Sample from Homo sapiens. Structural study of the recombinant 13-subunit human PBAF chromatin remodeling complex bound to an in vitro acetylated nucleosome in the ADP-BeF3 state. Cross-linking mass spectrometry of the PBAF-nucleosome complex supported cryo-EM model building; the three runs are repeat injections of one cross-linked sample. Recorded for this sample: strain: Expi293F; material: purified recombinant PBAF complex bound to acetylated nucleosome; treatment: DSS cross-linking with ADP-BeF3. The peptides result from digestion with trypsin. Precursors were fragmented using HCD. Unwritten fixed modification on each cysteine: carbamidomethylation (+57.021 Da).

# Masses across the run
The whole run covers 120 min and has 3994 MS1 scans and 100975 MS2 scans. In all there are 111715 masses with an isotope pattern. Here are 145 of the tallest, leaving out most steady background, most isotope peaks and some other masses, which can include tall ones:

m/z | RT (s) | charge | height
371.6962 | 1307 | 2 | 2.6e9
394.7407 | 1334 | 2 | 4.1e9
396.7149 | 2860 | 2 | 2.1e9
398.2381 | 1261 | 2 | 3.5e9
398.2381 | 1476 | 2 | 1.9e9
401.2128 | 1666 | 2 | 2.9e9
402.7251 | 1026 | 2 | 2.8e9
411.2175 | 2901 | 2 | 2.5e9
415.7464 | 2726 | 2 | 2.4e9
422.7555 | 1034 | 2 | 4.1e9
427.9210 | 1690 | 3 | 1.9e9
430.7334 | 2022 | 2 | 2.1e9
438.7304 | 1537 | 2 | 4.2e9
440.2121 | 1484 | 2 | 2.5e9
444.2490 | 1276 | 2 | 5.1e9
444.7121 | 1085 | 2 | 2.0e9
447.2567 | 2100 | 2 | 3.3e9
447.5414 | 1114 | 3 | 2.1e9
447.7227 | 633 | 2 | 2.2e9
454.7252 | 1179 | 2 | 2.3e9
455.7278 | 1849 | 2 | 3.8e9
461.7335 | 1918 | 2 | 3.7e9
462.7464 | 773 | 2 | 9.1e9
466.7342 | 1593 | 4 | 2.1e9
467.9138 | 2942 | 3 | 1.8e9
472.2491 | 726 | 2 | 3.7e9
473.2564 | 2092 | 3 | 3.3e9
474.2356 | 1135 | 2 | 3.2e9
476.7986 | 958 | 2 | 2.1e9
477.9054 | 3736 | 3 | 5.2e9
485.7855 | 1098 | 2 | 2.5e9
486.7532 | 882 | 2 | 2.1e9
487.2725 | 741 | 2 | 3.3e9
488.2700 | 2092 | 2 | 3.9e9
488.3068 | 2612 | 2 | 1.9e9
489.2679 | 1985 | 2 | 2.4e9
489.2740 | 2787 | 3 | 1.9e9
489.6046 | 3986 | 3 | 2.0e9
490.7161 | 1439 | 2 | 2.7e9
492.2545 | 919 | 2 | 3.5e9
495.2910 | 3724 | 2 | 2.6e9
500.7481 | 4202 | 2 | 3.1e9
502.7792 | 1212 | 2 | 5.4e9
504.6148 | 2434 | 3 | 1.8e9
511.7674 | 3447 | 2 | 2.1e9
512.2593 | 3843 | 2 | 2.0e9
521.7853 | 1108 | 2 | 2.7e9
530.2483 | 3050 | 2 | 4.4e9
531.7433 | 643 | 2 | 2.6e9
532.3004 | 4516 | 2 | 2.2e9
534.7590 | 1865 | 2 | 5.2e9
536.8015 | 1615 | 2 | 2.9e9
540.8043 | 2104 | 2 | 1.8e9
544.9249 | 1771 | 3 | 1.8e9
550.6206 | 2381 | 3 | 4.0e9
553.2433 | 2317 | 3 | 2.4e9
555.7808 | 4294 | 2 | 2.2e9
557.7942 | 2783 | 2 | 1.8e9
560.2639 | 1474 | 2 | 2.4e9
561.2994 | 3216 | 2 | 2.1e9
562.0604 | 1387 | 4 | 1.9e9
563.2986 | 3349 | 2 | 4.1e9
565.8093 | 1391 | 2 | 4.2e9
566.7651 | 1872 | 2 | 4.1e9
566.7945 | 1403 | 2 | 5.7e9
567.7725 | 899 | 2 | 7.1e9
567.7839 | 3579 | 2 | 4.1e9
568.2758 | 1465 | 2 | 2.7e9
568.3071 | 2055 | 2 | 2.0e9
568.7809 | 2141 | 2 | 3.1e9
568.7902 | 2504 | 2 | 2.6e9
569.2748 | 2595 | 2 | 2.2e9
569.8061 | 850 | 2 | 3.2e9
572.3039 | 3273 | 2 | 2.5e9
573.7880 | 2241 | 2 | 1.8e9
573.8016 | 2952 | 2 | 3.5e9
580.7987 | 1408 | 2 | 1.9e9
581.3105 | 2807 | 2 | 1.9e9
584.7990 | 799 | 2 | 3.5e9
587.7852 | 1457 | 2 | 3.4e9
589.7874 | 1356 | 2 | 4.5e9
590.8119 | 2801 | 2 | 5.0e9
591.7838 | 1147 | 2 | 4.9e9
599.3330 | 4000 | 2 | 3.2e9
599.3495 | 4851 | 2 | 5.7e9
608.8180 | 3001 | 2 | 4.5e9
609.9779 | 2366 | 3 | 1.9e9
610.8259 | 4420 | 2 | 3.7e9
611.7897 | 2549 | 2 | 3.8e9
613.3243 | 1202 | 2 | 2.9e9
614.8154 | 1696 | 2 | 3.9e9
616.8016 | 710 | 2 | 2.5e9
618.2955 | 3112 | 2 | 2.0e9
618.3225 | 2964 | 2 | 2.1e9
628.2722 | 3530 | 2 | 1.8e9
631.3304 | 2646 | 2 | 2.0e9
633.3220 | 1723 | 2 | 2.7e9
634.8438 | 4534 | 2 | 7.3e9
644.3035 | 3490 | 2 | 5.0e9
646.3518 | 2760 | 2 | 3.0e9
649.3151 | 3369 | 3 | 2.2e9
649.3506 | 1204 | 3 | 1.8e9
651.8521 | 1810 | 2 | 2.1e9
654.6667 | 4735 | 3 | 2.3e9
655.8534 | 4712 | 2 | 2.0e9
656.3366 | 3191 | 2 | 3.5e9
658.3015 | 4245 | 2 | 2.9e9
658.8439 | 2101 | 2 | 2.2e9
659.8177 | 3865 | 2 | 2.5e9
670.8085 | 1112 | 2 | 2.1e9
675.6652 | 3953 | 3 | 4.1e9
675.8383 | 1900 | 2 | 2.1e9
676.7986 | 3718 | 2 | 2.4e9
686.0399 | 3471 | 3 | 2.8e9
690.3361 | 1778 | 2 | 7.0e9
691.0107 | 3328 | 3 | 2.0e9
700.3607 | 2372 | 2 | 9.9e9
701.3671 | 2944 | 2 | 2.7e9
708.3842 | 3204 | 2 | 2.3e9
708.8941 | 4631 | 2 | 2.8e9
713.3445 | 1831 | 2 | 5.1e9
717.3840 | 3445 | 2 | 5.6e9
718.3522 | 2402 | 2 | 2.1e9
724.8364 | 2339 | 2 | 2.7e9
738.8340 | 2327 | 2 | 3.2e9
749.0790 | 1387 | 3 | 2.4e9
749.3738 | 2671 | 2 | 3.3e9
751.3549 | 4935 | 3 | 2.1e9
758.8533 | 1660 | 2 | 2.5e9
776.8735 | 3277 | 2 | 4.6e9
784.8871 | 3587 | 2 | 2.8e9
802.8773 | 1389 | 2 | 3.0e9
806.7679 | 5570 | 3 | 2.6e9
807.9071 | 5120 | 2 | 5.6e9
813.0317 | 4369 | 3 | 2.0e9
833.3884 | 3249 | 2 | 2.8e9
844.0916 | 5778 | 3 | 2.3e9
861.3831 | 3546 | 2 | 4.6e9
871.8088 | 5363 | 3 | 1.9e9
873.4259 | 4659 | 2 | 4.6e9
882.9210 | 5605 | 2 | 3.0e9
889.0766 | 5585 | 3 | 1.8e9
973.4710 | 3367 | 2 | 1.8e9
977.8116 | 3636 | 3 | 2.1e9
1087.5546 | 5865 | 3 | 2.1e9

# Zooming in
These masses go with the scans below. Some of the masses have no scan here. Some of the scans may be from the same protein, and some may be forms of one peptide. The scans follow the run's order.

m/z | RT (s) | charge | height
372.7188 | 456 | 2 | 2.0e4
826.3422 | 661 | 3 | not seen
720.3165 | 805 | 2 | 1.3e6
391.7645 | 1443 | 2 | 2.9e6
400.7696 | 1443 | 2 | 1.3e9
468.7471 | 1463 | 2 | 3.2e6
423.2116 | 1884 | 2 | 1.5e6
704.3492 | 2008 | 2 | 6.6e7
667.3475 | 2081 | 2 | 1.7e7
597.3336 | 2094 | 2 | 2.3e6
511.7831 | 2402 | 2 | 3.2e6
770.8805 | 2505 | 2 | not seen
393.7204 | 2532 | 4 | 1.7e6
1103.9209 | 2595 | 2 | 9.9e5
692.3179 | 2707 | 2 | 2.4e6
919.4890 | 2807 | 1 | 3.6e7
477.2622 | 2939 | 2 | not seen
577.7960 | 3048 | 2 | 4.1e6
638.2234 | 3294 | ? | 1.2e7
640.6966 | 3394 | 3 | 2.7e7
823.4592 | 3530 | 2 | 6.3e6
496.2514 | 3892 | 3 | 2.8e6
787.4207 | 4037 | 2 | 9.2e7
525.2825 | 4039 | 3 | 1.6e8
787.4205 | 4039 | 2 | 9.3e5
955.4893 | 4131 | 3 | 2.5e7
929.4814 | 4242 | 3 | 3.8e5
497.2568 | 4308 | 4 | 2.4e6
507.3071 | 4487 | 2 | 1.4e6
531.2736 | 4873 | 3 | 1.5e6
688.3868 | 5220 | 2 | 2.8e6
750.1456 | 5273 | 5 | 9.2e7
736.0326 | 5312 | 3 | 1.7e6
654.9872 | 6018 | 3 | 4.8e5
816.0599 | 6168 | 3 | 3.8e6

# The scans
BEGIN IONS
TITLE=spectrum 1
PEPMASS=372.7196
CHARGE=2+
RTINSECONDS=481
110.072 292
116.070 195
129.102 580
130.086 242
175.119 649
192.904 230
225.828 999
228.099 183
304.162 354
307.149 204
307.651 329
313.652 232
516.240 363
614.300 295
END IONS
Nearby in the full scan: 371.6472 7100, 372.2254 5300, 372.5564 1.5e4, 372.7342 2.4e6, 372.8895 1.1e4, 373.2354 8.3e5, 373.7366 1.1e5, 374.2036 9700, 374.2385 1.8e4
Peak annotations: -
Peptide: unidentified

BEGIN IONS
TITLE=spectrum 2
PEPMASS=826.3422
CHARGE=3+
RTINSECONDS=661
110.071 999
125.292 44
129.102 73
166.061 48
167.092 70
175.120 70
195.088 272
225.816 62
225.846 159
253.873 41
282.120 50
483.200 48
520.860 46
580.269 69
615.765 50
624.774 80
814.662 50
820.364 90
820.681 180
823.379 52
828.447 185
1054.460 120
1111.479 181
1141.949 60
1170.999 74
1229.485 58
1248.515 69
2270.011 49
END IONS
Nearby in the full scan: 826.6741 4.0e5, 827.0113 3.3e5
Peak annotations: 175.12: y1, 580.27: y6, 823.38: y8, 1054.46: y11, 1111.48: y12, 624.77: y13^2, 195.09: b2, 282.12: b3, 483.20: b6, 1229.49: b13, 615.77: y13-18^2, 167.09: a2, 820.68: p-17^3, 110.07: imm. H
Peptide: HGSGSGHSSSYGQHGSGSGWSSSSGR
Match confidence: 0.90
Source protein: Hornerin (HRNR, Q86YZ3), a common contaminant

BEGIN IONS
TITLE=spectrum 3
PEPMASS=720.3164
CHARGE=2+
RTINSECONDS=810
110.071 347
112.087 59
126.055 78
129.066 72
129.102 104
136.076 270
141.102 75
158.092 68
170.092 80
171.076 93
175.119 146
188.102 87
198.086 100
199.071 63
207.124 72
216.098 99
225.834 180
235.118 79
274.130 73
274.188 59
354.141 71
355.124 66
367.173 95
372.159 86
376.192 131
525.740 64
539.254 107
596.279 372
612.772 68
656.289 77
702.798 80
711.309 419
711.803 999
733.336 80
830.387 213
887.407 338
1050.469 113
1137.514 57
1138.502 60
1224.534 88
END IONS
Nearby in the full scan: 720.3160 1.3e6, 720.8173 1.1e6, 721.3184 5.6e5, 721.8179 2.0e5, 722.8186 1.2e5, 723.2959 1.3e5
Peak annotations: 175.12: y1, 376.19: y4, 539.25: y5, 596.28: y6, 733.34: y7, 367.17: y7^2, 830.39: y8, 887.41: y9, 1050.47: y10, 525.74: y10^2, 1137.51: y11, 1224.53: y12, 612.77: y12^2, 656.29: y13^2, 216.10: b2, 158.09: y1-17, 198.09: b2-18, 199.07: b2-17, 188.10: a2, 711.31: p-18^2, 711.80: p-17^2, 207.12: internal PH-28, 235.12: internal PH, 110.07: imm. H, 112.09: imm. R-17, 136.08: imm. Y
Peptide: QSSSYGPHGYGSGR
Match confidence: 0.99
Source protein: Hornerin (HRNR, Q86YZ3), a common contaminant

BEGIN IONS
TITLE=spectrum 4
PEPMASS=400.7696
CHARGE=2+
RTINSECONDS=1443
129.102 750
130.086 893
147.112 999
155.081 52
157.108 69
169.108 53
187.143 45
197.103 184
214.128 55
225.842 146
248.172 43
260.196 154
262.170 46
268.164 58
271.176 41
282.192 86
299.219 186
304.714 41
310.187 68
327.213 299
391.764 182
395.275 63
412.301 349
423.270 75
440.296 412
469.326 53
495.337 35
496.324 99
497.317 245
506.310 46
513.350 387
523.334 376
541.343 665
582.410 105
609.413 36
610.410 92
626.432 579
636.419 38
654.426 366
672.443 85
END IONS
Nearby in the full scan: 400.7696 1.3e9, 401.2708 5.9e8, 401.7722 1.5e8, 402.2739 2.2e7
Peak annotations: 147.11: y1, 260.20: y2, 214.13: b2, 327.21: b3, 440.30: b4, 541.34: b5, 271.18: b5^2, 654.43: b6, 129.10: y1-18, 130.09: y1-17, 197.10: b2-17, 310.19: b3-17, 423.27: b4-17, 523.33: b5-18, 262.17: b5-18^2, 636.42: b6-18, 299.22: a3, 412.30: a4, 513.35: a5, 626.43: a6, 391.76: p-18^2
Peptide: RGILTLK
Match confidence: 0.95
Source protein: Actin, cytoplasmic 2 (ACTG1, P63261) (or a close relative)

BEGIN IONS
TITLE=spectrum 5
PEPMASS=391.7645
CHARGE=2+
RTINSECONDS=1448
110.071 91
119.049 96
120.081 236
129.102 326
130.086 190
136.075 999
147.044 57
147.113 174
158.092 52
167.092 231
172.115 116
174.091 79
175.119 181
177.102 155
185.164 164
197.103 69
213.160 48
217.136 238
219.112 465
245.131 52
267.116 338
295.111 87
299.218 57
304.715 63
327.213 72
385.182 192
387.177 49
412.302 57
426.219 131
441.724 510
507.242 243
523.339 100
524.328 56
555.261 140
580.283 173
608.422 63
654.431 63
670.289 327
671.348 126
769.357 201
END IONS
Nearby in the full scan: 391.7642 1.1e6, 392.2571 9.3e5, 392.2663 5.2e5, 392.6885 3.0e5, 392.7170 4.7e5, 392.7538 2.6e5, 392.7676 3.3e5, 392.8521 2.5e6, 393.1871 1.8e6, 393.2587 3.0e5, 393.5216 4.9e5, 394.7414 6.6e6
Peak annotations: 147.11: y1, 327.21: b3, 523.34: b5, 129.10: y1-18, 130.09: y1-17, 608.42: y6-18, 304.72: y6-18^2, 197.10: b2-17, 299.22: a3
Peptide: RGILT(-h2o)LK
Match confidence: 0.40
Not ruled out: none of these (0.60)
Source protein: Actin, cytoplasmic 2 (ACTG1, P63261) (or a close relative), if the peptide is right

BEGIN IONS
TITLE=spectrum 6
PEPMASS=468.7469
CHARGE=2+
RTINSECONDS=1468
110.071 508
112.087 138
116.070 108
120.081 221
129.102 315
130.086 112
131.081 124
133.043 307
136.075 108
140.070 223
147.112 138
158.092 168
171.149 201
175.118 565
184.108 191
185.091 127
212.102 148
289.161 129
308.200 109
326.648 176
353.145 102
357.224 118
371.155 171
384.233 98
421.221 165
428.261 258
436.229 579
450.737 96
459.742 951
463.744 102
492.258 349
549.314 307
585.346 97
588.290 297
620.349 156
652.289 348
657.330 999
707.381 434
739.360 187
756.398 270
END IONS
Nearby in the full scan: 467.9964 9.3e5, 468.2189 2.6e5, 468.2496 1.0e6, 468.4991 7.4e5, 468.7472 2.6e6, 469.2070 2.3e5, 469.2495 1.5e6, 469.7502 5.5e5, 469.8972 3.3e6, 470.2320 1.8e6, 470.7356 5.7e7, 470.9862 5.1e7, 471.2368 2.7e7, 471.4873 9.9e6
Peak annotations: 175.12: y1, 289.16: y2, 436.23: y3, 549.31: y4, 620.35: y5, 707.38: y6, 158.09: y1-17, 212.10: b2-18, 371.16: b4-17, 459.74: p-18^2, 112.09: imm. R-17, 120.08: imm. F
Peptide: QTSAIFNR
Match confidence: 0.99
Source protein: Chromatin-remodeling ATPase INO80 (INO80, Q9ULG1)

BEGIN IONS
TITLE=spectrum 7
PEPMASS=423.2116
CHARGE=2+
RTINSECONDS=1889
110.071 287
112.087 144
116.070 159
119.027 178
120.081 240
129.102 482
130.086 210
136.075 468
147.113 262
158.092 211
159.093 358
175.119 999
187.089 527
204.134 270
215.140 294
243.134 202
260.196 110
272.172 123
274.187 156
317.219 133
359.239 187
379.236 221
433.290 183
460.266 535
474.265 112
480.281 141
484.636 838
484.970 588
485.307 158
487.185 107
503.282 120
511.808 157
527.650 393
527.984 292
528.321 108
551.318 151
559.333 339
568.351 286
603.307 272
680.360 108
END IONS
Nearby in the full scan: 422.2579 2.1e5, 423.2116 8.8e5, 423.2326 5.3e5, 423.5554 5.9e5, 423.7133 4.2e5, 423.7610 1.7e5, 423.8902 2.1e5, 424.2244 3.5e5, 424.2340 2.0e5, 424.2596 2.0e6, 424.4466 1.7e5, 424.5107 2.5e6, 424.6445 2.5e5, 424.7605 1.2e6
Peak annotations: 175.12: y1, 359.24: y3, 474.27: y4, 487.19: b4, 158.09: y1-17, 680.36: y6-18, 112.09: imm. R-17
Peptide: M(ox)IE(-h2o)DAIR
Match confidence: 0.40
Not ruled out: none of these (0.60)
Source protein: RAF proto-oncogene serine/threonine-protein kinase (RAF1, P04049), if the peptide is right

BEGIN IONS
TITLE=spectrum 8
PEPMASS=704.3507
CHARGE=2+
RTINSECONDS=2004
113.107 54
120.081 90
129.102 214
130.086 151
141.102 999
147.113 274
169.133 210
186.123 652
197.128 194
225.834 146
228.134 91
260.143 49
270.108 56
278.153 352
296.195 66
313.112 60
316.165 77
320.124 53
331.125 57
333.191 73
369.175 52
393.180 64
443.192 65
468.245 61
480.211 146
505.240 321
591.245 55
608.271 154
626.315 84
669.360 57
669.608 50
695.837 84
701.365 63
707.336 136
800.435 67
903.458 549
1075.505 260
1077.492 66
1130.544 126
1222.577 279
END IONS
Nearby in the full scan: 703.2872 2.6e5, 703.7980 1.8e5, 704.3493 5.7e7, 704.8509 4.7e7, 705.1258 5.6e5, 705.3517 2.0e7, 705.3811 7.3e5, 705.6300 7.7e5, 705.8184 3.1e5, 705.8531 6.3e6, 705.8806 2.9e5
Peak annotations: 147.11: y1, 480.21: y4, 608.27: y5, 707.34: y6, 903.46: y8, 505.24: b4, 701.37: b6, 800.44: b7, 129.10: y1-18, 130.09: y1-17, 591.25: y5-17, 695.84: p-17^2, 296.20: internal PVV, 120.08: imm. F
Peptide: KFNDPVVQADM(ox)K
Match confidence: 0.90
Source protein: Heat shock 70 kDa protein 1-like (HSPA1L, P34931)

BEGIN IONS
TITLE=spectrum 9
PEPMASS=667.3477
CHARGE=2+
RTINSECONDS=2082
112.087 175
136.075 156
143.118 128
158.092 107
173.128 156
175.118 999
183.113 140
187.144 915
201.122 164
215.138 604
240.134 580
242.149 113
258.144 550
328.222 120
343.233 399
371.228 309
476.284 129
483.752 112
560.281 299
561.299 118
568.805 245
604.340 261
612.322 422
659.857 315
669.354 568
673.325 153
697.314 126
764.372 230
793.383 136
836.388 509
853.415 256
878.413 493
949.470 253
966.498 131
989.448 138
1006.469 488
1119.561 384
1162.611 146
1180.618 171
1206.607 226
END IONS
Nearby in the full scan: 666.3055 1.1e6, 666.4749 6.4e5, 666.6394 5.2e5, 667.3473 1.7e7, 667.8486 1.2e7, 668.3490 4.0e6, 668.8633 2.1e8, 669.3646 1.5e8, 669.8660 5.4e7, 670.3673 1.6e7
Peak annotations: 175.12: y1, 476.28: y4, 604.34: y6, 764.37: y7, 878.41: y8, 1006.47: y9, 1119.56: y10, 560.28: y10^2, 215.14: b2, 328.22: b3, 158.09: y1-17, 989.45: y9-17, 187.14: a2, 242.15: internal IQ, 112.09: imm. R-17
Peptide: TLIQNCGASTIR
Match confidence: 0.99
Source protein: T-complex protein 1 subunit gamma (CCT3, P49368)

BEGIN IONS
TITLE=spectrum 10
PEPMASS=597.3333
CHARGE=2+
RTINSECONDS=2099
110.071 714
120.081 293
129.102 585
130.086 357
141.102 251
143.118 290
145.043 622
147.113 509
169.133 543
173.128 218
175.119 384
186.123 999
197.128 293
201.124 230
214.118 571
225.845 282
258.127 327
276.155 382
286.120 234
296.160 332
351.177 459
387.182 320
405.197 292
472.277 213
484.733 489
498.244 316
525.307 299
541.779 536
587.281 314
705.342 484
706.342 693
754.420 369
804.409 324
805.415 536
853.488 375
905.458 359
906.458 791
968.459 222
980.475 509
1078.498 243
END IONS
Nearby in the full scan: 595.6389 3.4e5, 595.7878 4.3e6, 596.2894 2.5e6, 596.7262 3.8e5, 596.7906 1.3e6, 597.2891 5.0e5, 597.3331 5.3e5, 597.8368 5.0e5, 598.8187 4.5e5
Peak annotations: 175.12: y1, 754.42: y6, 853.49: y7, 525.31: y9^2, 906.46: b9, 214.12: a3, 110.07: imm. H
Peptide: GSPVVTHDLLR
Match confidence: 0.99
Source protein: E3 ubiquitin-protein ligase HECTD1 (HECTD1, Q9ULT8)

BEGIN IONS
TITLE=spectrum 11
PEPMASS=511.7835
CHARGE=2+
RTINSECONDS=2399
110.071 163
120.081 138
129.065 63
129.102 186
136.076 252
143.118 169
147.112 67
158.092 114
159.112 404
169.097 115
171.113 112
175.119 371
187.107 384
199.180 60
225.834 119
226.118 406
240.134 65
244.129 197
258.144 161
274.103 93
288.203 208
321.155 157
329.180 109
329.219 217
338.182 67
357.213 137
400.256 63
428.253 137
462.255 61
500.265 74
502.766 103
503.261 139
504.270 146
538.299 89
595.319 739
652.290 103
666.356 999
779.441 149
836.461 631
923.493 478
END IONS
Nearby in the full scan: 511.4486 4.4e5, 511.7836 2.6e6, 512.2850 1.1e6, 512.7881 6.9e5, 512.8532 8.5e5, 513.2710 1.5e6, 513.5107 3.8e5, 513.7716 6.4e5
Peak annotations: 175.12: y1, 338.18: y2, 538.30: y4, 595.32: y5, 666.36: y6, 779.44: y7, 836.46: y8, 923.49: y9, 187.11: b2, 244.13: b3, 357.21: b4, 428.25: b5, 158.09: y1-17, 321.16: y2-17, 169.10: b2-18, 226.12: b3-18, 159.11: a2, 329.22: a4, 400.26: a5, 129.07: internal AG, 143.12: internal GL-28, 171.11: internal GL, 240.13: internal SGL-18, 258.14: internal SGL, 329.18: internal SGLA, 136.08: imm. Y
Peptide: VSGLAGSIYR
Match confidence: 0.99
Source protein: C-Jun-amino-terminal kinase-interacting protein 4 (SPAG9, O60271) (or a close relative)

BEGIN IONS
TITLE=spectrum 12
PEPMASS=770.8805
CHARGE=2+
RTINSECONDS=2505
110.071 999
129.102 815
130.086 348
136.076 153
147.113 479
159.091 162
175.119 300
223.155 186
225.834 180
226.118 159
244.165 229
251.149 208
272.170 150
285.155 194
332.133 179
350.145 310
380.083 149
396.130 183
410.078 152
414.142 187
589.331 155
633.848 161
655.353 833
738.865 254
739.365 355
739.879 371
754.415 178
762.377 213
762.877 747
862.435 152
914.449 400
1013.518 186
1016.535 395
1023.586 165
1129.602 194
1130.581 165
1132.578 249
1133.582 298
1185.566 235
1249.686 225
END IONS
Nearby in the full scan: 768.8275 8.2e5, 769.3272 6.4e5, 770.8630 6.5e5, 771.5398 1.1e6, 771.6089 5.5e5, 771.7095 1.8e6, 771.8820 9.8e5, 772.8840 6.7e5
Peak annotations: 175.12: y1, 272.17: y2, 655.35: y6, 754.42: y7, 914.45: y8, 1013.52: y9, 1185.57: y11, 285.16: b3
Peptide: LGNAGDVCVPQASPR
Match confidence: 0.99
Source protein: Coiled-coil domain-containing protein 8 (CCDC8, Q9H0W5)

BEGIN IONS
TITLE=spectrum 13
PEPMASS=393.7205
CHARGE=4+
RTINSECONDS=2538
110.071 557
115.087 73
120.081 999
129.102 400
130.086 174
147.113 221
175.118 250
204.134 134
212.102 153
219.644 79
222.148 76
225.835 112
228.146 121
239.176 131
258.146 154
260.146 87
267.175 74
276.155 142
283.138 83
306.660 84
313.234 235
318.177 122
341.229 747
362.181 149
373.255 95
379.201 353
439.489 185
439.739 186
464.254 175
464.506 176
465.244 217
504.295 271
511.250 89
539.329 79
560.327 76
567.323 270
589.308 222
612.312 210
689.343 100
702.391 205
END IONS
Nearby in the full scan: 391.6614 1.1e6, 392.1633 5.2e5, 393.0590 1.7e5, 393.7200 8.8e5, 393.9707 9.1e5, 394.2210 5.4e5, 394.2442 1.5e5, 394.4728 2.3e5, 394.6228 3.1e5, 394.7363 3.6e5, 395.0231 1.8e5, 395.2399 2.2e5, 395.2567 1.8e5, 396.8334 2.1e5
Peak annotations: 175.12: y1, 379.20: y6^2, 362.18: b3, 589.31: b5, 702.39: b6, 110.07: imm. H
Peptide: (pyro)-ELHINLIPNKQDR
Match confidence: 0.35
Not ruled out: none of these (0.65)
Source protein: Heat shock protein HSP 90-alpha (HSP90AA1, P07900), if the peptide is right

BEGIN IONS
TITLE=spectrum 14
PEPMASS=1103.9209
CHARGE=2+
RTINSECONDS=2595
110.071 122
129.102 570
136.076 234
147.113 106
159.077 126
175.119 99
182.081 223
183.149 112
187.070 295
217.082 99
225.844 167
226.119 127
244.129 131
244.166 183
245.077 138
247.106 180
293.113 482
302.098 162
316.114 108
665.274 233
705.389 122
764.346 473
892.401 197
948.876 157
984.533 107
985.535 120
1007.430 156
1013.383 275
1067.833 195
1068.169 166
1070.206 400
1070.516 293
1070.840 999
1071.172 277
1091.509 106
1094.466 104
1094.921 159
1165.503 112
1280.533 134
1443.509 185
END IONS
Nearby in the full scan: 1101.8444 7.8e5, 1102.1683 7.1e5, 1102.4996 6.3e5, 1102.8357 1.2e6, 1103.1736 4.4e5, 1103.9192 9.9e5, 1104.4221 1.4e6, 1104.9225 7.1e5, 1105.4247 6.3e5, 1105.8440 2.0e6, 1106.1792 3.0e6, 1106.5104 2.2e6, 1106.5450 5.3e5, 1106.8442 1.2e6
Peak annotations: 182.08: y1, 1443.51: y14, 244.13: b2, 665.27: b5, 764.35: b6, 892.40: b8, 1007.43: b9, 1094.47: b10, 1165.50: b11, 1280.53: b12, 948.88: b18^2, 1013.38: b19^2, 293.11: y2-18, 226.12: b2-18, 1094.92: p-18^2, 302.10: internal DGE, 316.11: internal EGE, 136.08: imm. Y
Peptide: KDYEEVGADSADGEDEGEEY
Match confidence: 0.99
Source protein: Tubulin alpha-1C chain (TUBA1C, Q9BQE3)

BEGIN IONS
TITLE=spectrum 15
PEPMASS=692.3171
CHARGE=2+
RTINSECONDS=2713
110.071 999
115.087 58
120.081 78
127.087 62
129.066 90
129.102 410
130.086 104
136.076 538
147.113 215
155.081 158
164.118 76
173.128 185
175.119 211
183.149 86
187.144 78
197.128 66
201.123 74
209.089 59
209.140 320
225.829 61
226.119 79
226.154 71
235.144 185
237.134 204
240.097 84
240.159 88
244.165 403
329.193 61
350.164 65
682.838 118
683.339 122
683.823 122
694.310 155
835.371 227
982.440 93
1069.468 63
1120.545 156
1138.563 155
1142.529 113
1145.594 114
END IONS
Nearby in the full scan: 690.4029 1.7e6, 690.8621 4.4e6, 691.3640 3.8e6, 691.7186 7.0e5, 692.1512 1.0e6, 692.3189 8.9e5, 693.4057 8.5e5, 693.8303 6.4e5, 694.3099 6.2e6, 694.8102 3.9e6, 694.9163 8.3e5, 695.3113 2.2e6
Peak annotations: 175.12: y1, 835.37: y8, 982.44: y9, 1069.47: y10, 201.12: b2, 173.13: a2, 120.08: imm. F
Peptide: SLNSFGGCLEGSR
Match confidence: 0.90
Source protein: Keratin, type II cytoskeletal 78 (KRT78, Q8N1N4) (or a close relative), a common contaminant

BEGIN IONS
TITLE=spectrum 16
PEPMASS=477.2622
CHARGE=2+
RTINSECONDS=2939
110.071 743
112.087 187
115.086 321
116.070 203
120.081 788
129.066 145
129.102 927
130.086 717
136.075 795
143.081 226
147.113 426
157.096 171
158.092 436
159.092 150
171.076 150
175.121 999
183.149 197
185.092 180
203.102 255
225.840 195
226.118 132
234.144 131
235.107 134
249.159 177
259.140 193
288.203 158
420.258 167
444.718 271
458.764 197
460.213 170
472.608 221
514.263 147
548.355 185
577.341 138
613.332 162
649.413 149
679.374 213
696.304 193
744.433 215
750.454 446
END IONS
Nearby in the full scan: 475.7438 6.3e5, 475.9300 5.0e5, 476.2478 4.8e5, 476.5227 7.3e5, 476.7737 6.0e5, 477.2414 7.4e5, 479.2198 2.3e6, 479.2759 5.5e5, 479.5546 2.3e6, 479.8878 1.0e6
Peak annotations: 175.12: y1, 288.20: y2, 577.34: y5, 143.08: b2, 158.09: y1-17, 115.09: a2, 112.09: imm. R-17, 120.08: imm. F, 136.08: imm. Y
Peptide: AAAYAFAIR
Match confidence: 0.98
Source protein: Taurine up-regulated 1 protein (TUG1, A0A6I8PU40)

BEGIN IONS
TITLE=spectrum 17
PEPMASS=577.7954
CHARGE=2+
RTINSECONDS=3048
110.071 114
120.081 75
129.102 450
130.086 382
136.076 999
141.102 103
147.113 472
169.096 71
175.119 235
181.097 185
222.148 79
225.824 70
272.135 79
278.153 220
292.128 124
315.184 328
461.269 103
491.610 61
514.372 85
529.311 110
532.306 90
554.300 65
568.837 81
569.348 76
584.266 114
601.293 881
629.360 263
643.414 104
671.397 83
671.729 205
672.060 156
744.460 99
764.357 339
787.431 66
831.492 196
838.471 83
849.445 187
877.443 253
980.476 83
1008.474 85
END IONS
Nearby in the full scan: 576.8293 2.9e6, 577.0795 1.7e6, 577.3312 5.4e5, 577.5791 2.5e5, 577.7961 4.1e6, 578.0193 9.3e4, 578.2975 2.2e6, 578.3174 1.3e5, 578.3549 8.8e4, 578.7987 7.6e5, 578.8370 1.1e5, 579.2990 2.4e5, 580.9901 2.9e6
Peak annotations: 147.11: y1, 278.15: y2, 554.30: y4, 272.14: b2, 601.29: b5, 764.36: b6, 877.44: b7, 1008.47: b8, 129.10: y1-18, 130.09: y1-17, 980.48: y8-18, 584.27: b5-17, 849.45: a7, 136.08: imm. Y
Peptide: RDLTDYLMK
Match confidence: 0.99
Source protein: Actin, cytoplasmic 2 (ACTG1, P63261) (or a close relative)

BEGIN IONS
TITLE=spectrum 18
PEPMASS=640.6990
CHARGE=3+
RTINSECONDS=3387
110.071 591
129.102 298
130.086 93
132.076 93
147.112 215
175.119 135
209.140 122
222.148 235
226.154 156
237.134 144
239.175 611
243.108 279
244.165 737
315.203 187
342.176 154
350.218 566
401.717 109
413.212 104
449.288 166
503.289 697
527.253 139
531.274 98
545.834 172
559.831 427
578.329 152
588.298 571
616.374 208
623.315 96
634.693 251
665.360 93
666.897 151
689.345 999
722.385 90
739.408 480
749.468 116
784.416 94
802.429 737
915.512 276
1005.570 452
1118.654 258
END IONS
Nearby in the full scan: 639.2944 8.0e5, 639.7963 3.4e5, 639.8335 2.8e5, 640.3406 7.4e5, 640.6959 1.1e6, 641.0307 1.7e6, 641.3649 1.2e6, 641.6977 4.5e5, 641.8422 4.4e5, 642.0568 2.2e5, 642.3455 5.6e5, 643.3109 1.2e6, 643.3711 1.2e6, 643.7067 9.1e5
Peak annotations: 175.12: y1, 1005.57: y9, 503.29: y9^2, 1118.65: y10, 559.83: y10^2, 616.37: y11^2, 689.35: b5, 802.43: b6, 401.72: b6^2, 915.51: b7, 588.30: b9-18^2, 634.69: p-18^3
Peptide: KFCPRLLDYLVIVGAR
Match confidence: 0.85
Not ruled out: none of these (0.15)
Source protein: MAP kinase-activating death domain protein (MADD, Q8WXG6)

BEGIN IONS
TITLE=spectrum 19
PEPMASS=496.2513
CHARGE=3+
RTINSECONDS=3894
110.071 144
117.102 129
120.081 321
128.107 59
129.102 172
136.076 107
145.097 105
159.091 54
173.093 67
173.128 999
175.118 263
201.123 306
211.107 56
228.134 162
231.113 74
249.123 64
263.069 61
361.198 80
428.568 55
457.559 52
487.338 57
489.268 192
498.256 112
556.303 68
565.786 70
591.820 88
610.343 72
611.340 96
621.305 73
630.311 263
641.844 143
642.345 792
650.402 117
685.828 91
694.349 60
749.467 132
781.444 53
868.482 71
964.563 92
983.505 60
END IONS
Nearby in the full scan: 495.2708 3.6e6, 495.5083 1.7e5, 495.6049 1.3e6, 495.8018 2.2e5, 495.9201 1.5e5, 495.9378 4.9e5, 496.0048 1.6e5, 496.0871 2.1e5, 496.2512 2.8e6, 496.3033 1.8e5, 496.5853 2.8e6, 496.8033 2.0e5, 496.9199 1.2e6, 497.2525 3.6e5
Peak annotations: 175.12: y1, 361.20: y2, 498.26: y3, 611.34: y4, 781.44: y6, 868.48: y7, 983.51: y8, 565.79: y9^2, 630.31: y10^2, 228.13: b2, 621.31: y10-18^2, 685.83: y11-17^2, 211.11: b2-17, 110.07: imm. H, 120.08: imm. F, 159.09: imm. W
Peptide: VQEFDSGLLHWR
Match confidence: 0.99
Source protein: AT-rich interactive domain-containing protein 1A (ARID1A, O14497)

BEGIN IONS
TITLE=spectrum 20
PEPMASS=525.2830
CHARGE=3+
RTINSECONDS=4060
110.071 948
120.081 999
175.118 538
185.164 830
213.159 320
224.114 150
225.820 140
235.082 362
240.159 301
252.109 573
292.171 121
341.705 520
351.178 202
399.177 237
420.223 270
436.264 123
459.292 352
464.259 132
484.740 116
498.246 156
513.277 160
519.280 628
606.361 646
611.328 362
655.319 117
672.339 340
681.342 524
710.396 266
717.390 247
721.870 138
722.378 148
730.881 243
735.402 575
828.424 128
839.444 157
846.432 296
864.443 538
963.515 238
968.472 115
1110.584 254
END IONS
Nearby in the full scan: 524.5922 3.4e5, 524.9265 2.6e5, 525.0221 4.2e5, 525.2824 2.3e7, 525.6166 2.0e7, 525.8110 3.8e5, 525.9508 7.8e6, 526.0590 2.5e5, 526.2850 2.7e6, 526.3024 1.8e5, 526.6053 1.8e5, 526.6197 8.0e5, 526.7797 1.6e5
Peak annotations: 175.12: y1, 710.40: y5, 839.44: y6, 420.22: y6^2, 968.47: y7, 484.74: y7^2, 730.88: y11^2, 606.36: b5, 735.40: b6, 864.44: b7, 721.87: y11-18^2, 722.38: y11-17^2, 717.39: b6-18, 846.43: b7-18, 519.28: p-18^3, 110.07: imm. H
Peptide: LIHELEEERHLR
Match confidence: 0.90
Source protein: Nck-associated protein 5 (NCKAP5, O14513)

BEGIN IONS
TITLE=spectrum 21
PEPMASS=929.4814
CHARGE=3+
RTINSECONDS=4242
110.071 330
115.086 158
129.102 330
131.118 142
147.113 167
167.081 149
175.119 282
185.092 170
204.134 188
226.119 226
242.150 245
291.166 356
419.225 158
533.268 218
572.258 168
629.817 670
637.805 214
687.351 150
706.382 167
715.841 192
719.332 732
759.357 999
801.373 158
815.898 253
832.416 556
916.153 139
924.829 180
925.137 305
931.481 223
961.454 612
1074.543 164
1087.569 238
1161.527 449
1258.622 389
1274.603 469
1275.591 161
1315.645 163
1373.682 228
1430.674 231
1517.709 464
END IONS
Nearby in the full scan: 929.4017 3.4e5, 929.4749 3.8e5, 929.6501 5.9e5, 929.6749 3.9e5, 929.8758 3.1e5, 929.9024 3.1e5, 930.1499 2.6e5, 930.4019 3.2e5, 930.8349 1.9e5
Peak annotations: 175.12: y1, 719.33: y6, 832.42: y7, 687.35: y13^2, 242.15: b2, 801.37: b7
Peptide: LQSQTENLKKQNASLQAAITDAEQR selected as M+1
Match confidence: 0.40
Not ruled out: LQSQTENLKKQN(deam)ASLQAAITDAEQR (0.30); none of these (0.30)
The extra dalton could be deamidation or an isotope peak.
Source protein: Keratin, type II cytoskeletal 78 (KRT78, Q8N1N4) (or a close relative), a common contaminant, if the peptide is right

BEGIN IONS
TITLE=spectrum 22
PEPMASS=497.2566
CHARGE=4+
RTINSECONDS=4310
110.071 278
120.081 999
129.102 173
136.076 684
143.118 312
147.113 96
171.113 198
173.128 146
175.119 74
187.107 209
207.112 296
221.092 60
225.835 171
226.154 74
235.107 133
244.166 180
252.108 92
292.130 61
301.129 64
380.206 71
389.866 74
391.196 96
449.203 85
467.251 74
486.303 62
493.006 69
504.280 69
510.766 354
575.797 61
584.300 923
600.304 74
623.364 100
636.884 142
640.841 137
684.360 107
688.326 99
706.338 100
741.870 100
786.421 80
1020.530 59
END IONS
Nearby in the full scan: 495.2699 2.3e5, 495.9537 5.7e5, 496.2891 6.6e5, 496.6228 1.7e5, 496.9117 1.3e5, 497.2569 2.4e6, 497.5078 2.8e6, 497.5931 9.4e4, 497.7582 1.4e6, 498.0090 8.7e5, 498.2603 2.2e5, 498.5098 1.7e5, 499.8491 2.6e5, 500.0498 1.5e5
Peak annotations: 147.11: y1, 244.17: y2, 486.30: y4, 623.36: y5, 786.42: y6, 467.25: y7^2, 1020.53: y8, 510.77: y8^2, 584.30: y9^2, 389.87: y9^3, 640.84: y10^2, 684.36: y11^2, 741.87: y12^2, 171.11: b2, 391.20: b4, 504.28: b5, 706.34: b7, 129.10: y1-18, 226.15: y2-18, 688.33: b7-18, 143.12: a2, 493.01: p-17^4, 207.11: internal AY-28, 221.09: internal YG, 235.11: internal AY, 252.11: internal HN, 292.13: internal AYG, 301.13: internal YH, 380.21: internal HNK, 449.20: internal YGID, 110.07: imm. H, 120.08: imm. F, 136.08: imm. Y
Peptide: VAYGIDSLFSFYHNKPK
Match confidence: 0.99
Source protein: Actin-related protein 5 (ACTR5, Q9H9F9)

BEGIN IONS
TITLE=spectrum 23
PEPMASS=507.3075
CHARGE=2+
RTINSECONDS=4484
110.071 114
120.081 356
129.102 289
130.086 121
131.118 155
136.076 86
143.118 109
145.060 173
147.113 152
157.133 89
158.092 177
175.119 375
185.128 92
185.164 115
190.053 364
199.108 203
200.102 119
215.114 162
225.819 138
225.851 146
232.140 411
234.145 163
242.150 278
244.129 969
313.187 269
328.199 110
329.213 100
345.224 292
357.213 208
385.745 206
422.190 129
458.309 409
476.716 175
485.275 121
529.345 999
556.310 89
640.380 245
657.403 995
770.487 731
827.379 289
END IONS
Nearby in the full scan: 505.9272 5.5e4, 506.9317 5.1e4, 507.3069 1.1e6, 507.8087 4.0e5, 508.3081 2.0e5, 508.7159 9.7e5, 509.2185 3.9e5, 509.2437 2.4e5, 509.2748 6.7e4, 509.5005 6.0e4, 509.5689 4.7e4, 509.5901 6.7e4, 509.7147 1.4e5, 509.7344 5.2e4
Peak annotations: 175.12: y1, 232.14: y2, 345.22: y3, 458.31: y4, 529.35: y5, 657.40: y6, 770.49: y7, 385.75: y7^2, 145.06: b2, 244.13: b3, 357.21: b4, 485.28: b5, 556.31: b6, 158.09: y1-17, 215.11: y2-17, 328.20: y3-17, 640.38: y6-17, 157.13: internal AL-28, 185.13: internal AL, 200.10: internal QA, 242.15: internal LQ, 313.19: internal LQA
Peptide: SGVLQALLGR
Match confidence: 0.99
Source protein: Mitochondrial Rho GTPase 1 (RHOT1, Q8IXI2)

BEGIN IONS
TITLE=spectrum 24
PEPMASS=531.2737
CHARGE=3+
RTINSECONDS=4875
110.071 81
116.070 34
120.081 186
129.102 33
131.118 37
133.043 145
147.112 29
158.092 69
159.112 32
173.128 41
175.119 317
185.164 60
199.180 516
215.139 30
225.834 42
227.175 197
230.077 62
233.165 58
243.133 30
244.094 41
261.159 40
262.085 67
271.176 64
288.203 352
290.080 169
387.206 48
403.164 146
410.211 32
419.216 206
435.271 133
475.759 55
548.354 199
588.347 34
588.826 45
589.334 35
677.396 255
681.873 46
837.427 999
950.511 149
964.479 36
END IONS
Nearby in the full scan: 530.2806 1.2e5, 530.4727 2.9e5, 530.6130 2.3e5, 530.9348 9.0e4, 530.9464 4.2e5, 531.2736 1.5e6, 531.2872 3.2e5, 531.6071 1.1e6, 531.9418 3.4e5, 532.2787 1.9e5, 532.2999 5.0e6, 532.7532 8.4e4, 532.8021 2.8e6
Peak annotations: 147.11: y1, 964.48: y8, 588.83: y10^2, 681.87: y12^2, 230.08: b2, 129.10: y1-18, 110.07: imm. H, 120.08: imm. F
Peptide: NDSVIVDTFHGLFK
Match confidence: 0.90
Source protein: Ubiquitin carboxyl-terminal hydrolase 11 (USP11, P51784) (or a close relative)

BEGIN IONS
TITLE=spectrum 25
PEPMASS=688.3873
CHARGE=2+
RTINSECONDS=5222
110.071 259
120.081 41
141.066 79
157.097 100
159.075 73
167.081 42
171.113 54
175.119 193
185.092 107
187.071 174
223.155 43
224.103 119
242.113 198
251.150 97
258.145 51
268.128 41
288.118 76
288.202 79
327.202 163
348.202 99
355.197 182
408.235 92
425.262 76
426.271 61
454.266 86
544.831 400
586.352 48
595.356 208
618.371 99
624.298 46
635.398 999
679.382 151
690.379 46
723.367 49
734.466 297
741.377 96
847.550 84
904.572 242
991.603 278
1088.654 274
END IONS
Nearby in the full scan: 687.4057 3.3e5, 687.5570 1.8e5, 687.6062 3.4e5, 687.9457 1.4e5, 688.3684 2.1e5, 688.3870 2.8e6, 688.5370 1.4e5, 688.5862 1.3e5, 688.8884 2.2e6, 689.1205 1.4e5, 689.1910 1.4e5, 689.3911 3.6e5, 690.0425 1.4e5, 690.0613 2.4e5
Peak annotations: 175.12: y1, 425.26: y3, 327.20: b3, 426.27: b4, 408.24: y3-17, 679.38: p-18^2, 110.07: imm. H
Peptide: KTPVEPEVAIHR
Match confidence: 0.50
Not ruled out: none of these (0.50)
Source protein: Small ribosomal subunit protein uS10 (RPS20, P60866), if the peptide is right

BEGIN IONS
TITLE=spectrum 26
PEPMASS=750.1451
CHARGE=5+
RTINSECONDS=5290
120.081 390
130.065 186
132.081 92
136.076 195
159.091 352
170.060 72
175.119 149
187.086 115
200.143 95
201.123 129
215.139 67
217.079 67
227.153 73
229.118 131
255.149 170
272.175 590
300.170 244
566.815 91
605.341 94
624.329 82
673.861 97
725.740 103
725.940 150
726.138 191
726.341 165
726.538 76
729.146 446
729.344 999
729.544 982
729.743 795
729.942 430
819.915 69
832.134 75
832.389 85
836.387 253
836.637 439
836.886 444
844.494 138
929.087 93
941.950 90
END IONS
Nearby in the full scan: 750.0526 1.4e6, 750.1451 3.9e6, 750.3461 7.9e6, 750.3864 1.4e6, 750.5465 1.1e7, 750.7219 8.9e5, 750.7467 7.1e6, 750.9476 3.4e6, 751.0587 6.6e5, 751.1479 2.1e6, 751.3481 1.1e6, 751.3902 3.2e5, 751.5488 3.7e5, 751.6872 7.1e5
Peak annotations: -
Peptide: unidentified

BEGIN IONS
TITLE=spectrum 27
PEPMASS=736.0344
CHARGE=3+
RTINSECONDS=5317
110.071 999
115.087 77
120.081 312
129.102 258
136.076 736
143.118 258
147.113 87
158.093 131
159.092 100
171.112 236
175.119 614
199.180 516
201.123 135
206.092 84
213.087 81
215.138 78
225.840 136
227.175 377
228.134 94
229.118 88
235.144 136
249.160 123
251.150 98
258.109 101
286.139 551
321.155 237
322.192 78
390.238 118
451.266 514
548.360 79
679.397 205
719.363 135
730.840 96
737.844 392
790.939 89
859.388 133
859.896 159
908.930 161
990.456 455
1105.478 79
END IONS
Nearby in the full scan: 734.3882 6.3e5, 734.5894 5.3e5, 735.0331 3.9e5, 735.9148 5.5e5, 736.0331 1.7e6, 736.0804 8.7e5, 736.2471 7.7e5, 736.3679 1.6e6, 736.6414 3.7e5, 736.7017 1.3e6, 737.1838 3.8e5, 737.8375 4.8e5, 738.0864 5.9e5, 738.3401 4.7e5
Peak annotations: 147.11: y1, 990.46: y8, 1105.48: y9, 730.84: y12^2, 859.39: y14^2, 908.93: y15^2, 227.18: b2, 390.24: b3, 129.10: y1-18, 199.18: a2, 228.13: internal VQ, 258.11: internal QE, 110.07: imm. H, 120.08: imm. F, 136.08: imm. Y, 859.90: y14^2 M+1
Peptide: LLYVQELLEDGQMDQFHK
Match confidence: 0.90
Source protein: Actin-related protein 5 (ACTR5, Q9H9F9)

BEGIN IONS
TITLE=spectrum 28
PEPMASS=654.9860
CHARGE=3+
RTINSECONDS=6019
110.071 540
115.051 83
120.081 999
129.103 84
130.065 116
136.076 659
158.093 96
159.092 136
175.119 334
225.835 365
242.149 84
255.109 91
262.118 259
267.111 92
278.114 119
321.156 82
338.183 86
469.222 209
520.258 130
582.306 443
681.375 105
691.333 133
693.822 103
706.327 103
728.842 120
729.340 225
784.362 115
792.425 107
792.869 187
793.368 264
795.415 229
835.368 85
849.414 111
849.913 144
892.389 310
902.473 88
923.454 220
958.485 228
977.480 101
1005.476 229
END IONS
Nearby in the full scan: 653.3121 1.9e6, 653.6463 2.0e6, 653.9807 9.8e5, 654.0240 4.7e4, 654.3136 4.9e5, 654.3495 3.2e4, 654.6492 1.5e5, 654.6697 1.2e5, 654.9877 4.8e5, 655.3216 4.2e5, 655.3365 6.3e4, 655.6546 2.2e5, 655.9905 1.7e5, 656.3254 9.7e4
Peak annotations: 175.12: y1, 338.18: y2, 469.22: y3, 582.31: y4, 681.38: y5, 795.42: y6, 958.49: y7, 520.26: b4, 706.33: b5, 835.37: b6, 892.39: b7, 1005.48: b8, 691.33: b11^2, 158.09: y1-17, 321.16: y2-17, 255.11: b2-17, 977.48: a8, 278.11: internal YN, 120.08: imm. F, 136.08: imm. Y, 159.09: imm. W
Peptide: DRFTWEGLYNVLMYR
Match confidence: 0.99
Source protein: Ubiquitin carboxyl-terminal hydrolase 11 (USP11, P51784)

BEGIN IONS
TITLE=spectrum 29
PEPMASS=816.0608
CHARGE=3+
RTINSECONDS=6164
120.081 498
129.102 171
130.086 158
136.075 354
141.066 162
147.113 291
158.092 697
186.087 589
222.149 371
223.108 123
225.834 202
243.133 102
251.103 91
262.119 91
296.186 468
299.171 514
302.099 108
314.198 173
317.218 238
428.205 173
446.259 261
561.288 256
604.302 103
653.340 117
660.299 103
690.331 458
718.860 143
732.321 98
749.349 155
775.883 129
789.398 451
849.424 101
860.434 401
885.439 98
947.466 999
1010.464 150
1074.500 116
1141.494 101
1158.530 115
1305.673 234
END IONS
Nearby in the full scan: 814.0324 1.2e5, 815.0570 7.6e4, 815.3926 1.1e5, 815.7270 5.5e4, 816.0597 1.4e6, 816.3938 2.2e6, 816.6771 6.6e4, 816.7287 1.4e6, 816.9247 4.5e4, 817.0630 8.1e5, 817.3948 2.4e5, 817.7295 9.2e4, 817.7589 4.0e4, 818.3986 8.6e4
Peak annotations: 147.11: y1, 775.88: y14^2, 849.42: y15^2, 1074.50: y19^2, 186.09: b2, 299.17: b3, 749.35: b7, 1010.46: b9, 129.10: y1-18, 130.09: y1-17, 660.30: b6-18, 732.32: b7-17, 158.09: a2, 302.10: internal DEG, 120.08: imm. F, 136.08: imm. Y
Peptide: NALESYAFNM(ox)K(carb)SVVSDEGLKGK
Match confidence: 0.15
Not ruled out: NALESYAFNM(ox)KSVVSDEGLK(carb)GK (0.15); none of these (0.70)
The peaks do not settle the modification site.
Source protein: Heat shock 70 kDa protein 1-like (HSPA1L, P34931), if the peptide is right

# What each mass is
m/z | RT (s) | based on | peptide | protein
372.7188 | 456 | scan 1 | no label | -
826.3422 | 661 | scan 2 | HGSGSGHSSSYGQHGSGSGWSSSSGR | HRNR, a contaminant
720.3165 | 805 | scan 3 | QSSSYGPHGYGSGR | HRNR, a contaminant
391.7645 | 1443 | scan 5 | RGILT(-h2o)LK (only a guess) | ACTG1 (or a close relative), if the peptide is right
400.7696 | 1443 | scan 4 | RGILTLK | ACTG1 (or a close relative)
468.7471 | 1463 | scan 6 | QTSAIFNR | INO80
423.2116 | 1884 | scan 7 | M(ox)IE(-h2o)DAIR (only a guess) | RAF1, if the peptide is right
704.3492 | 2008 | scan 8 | KFNDPVVQADM(ox)K | HSPA1L
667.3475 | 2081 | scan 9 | TLIQNCGASTIR | CCT3
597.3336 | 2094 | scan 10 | GSPVVTHDLLR | HECTD1
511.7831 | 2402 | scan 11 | VSGLAGSIYR | SPAG9 (or a close relative)
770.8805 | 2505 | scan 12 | LGNAGDVCVPQASPR | CCDC8
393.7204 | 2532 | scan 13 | (pyro)-ELHINLIPNKQDR (only a guess) | HSP90AA1, if the peptide is right
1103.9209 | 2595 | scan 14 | KDYEEVGADSADGEDEGEEY | TUBA1C
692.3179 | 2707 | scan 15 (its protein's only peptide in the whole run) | SLNSFGGCLEGSR | KRT78 (or a close relative), a contaminant (rests on one peptide)
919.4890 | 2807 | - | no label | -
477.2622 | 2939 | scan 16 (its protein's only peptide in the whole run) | AAAYAFAIR | TUG1 (rests on one peptide)
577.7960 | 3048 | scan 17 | RDLTDYLMK | ACTG1 (or a close relative)
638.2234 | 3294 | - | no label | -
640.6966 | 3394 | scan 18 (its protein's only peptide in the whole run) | KFCPRLLDYLVIVGAR | MADD (rests on one peptide)
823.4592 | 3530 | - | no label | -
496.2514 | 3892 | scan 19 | VQEFDSGLLHWR | ARID1A
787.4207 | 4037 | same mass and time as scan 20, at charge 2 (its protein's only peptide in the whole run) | LIHELEEERHLR | NCKAP5 (rests on one peptide)
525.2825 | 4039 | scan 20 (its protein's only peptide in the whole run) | LIHELEEERHLR | NCKAP5 (rests on one peptide)
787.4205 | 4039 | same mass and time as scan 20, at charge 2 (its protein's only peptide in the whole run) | LIHELEEERHLR | NCKAP5 (rests on one peptide)
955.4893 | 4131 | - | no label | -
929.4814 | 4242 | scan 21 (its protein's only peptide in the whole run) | LQSQTENLKKQNASLQAAITDAEQR selected as M+1 (only a guess) | KRT78 (or a close relative), a contaminant, if the peptide is right (rests on one peptide)
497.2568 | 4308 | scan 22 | VAYGIDSLFSFYHNKPK | ACTR5
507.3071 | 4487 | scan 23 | SGVLQALLGR | RHOT1
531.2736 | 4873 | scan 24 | NDSVIVDTFHGLFK | USP11 (or a close relative)
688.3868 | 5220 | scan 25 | KTPVEPEVAIHR (only a guess) | RPS20, if the peptide is right
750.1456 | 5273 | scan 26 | no label | -
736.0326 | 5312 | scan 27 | LLYVQELLEDGQMDQFHK | ACTR5
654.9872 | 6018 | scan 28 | DRFTWEGLYNVLMYR | USP11
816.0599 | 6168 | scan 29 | NALESYAFNM(ox)K(carb)SVVSDEGLKGK (only a guess) | HSPA1L, if the peptide is right

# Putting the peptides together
- Scans 2 and 3: 2 peptides of Hornerin (HRNR, Q86YZ3), a common contaminant. These scans cover residues 554-567 and 1365-1390 of its 2850 residues.
- Scans 4 and 17: 2 peptides of Actin, cytoplasmic 2 (ACTG1, P63261). These scans cover residues 62-68 and 183-191 of its 375 residues. Each could also come from a close relative. Scan 5 may belong here too.
- Scans 22 and 27: 2 peptides of Actin-related protein 5 (ACTR5, Q9H9F9). These scans cover residues 161-177 and 327-344 of its 607 residues.
- Scans 24 and 28: 2 peptides of Ubiquitin carboxyl-terminal hydrolase 11 (USP11, P51784). These scans cover residues 450-463 and 624-638 of its 963 residues. 1 of the peptides could also come from a close relative.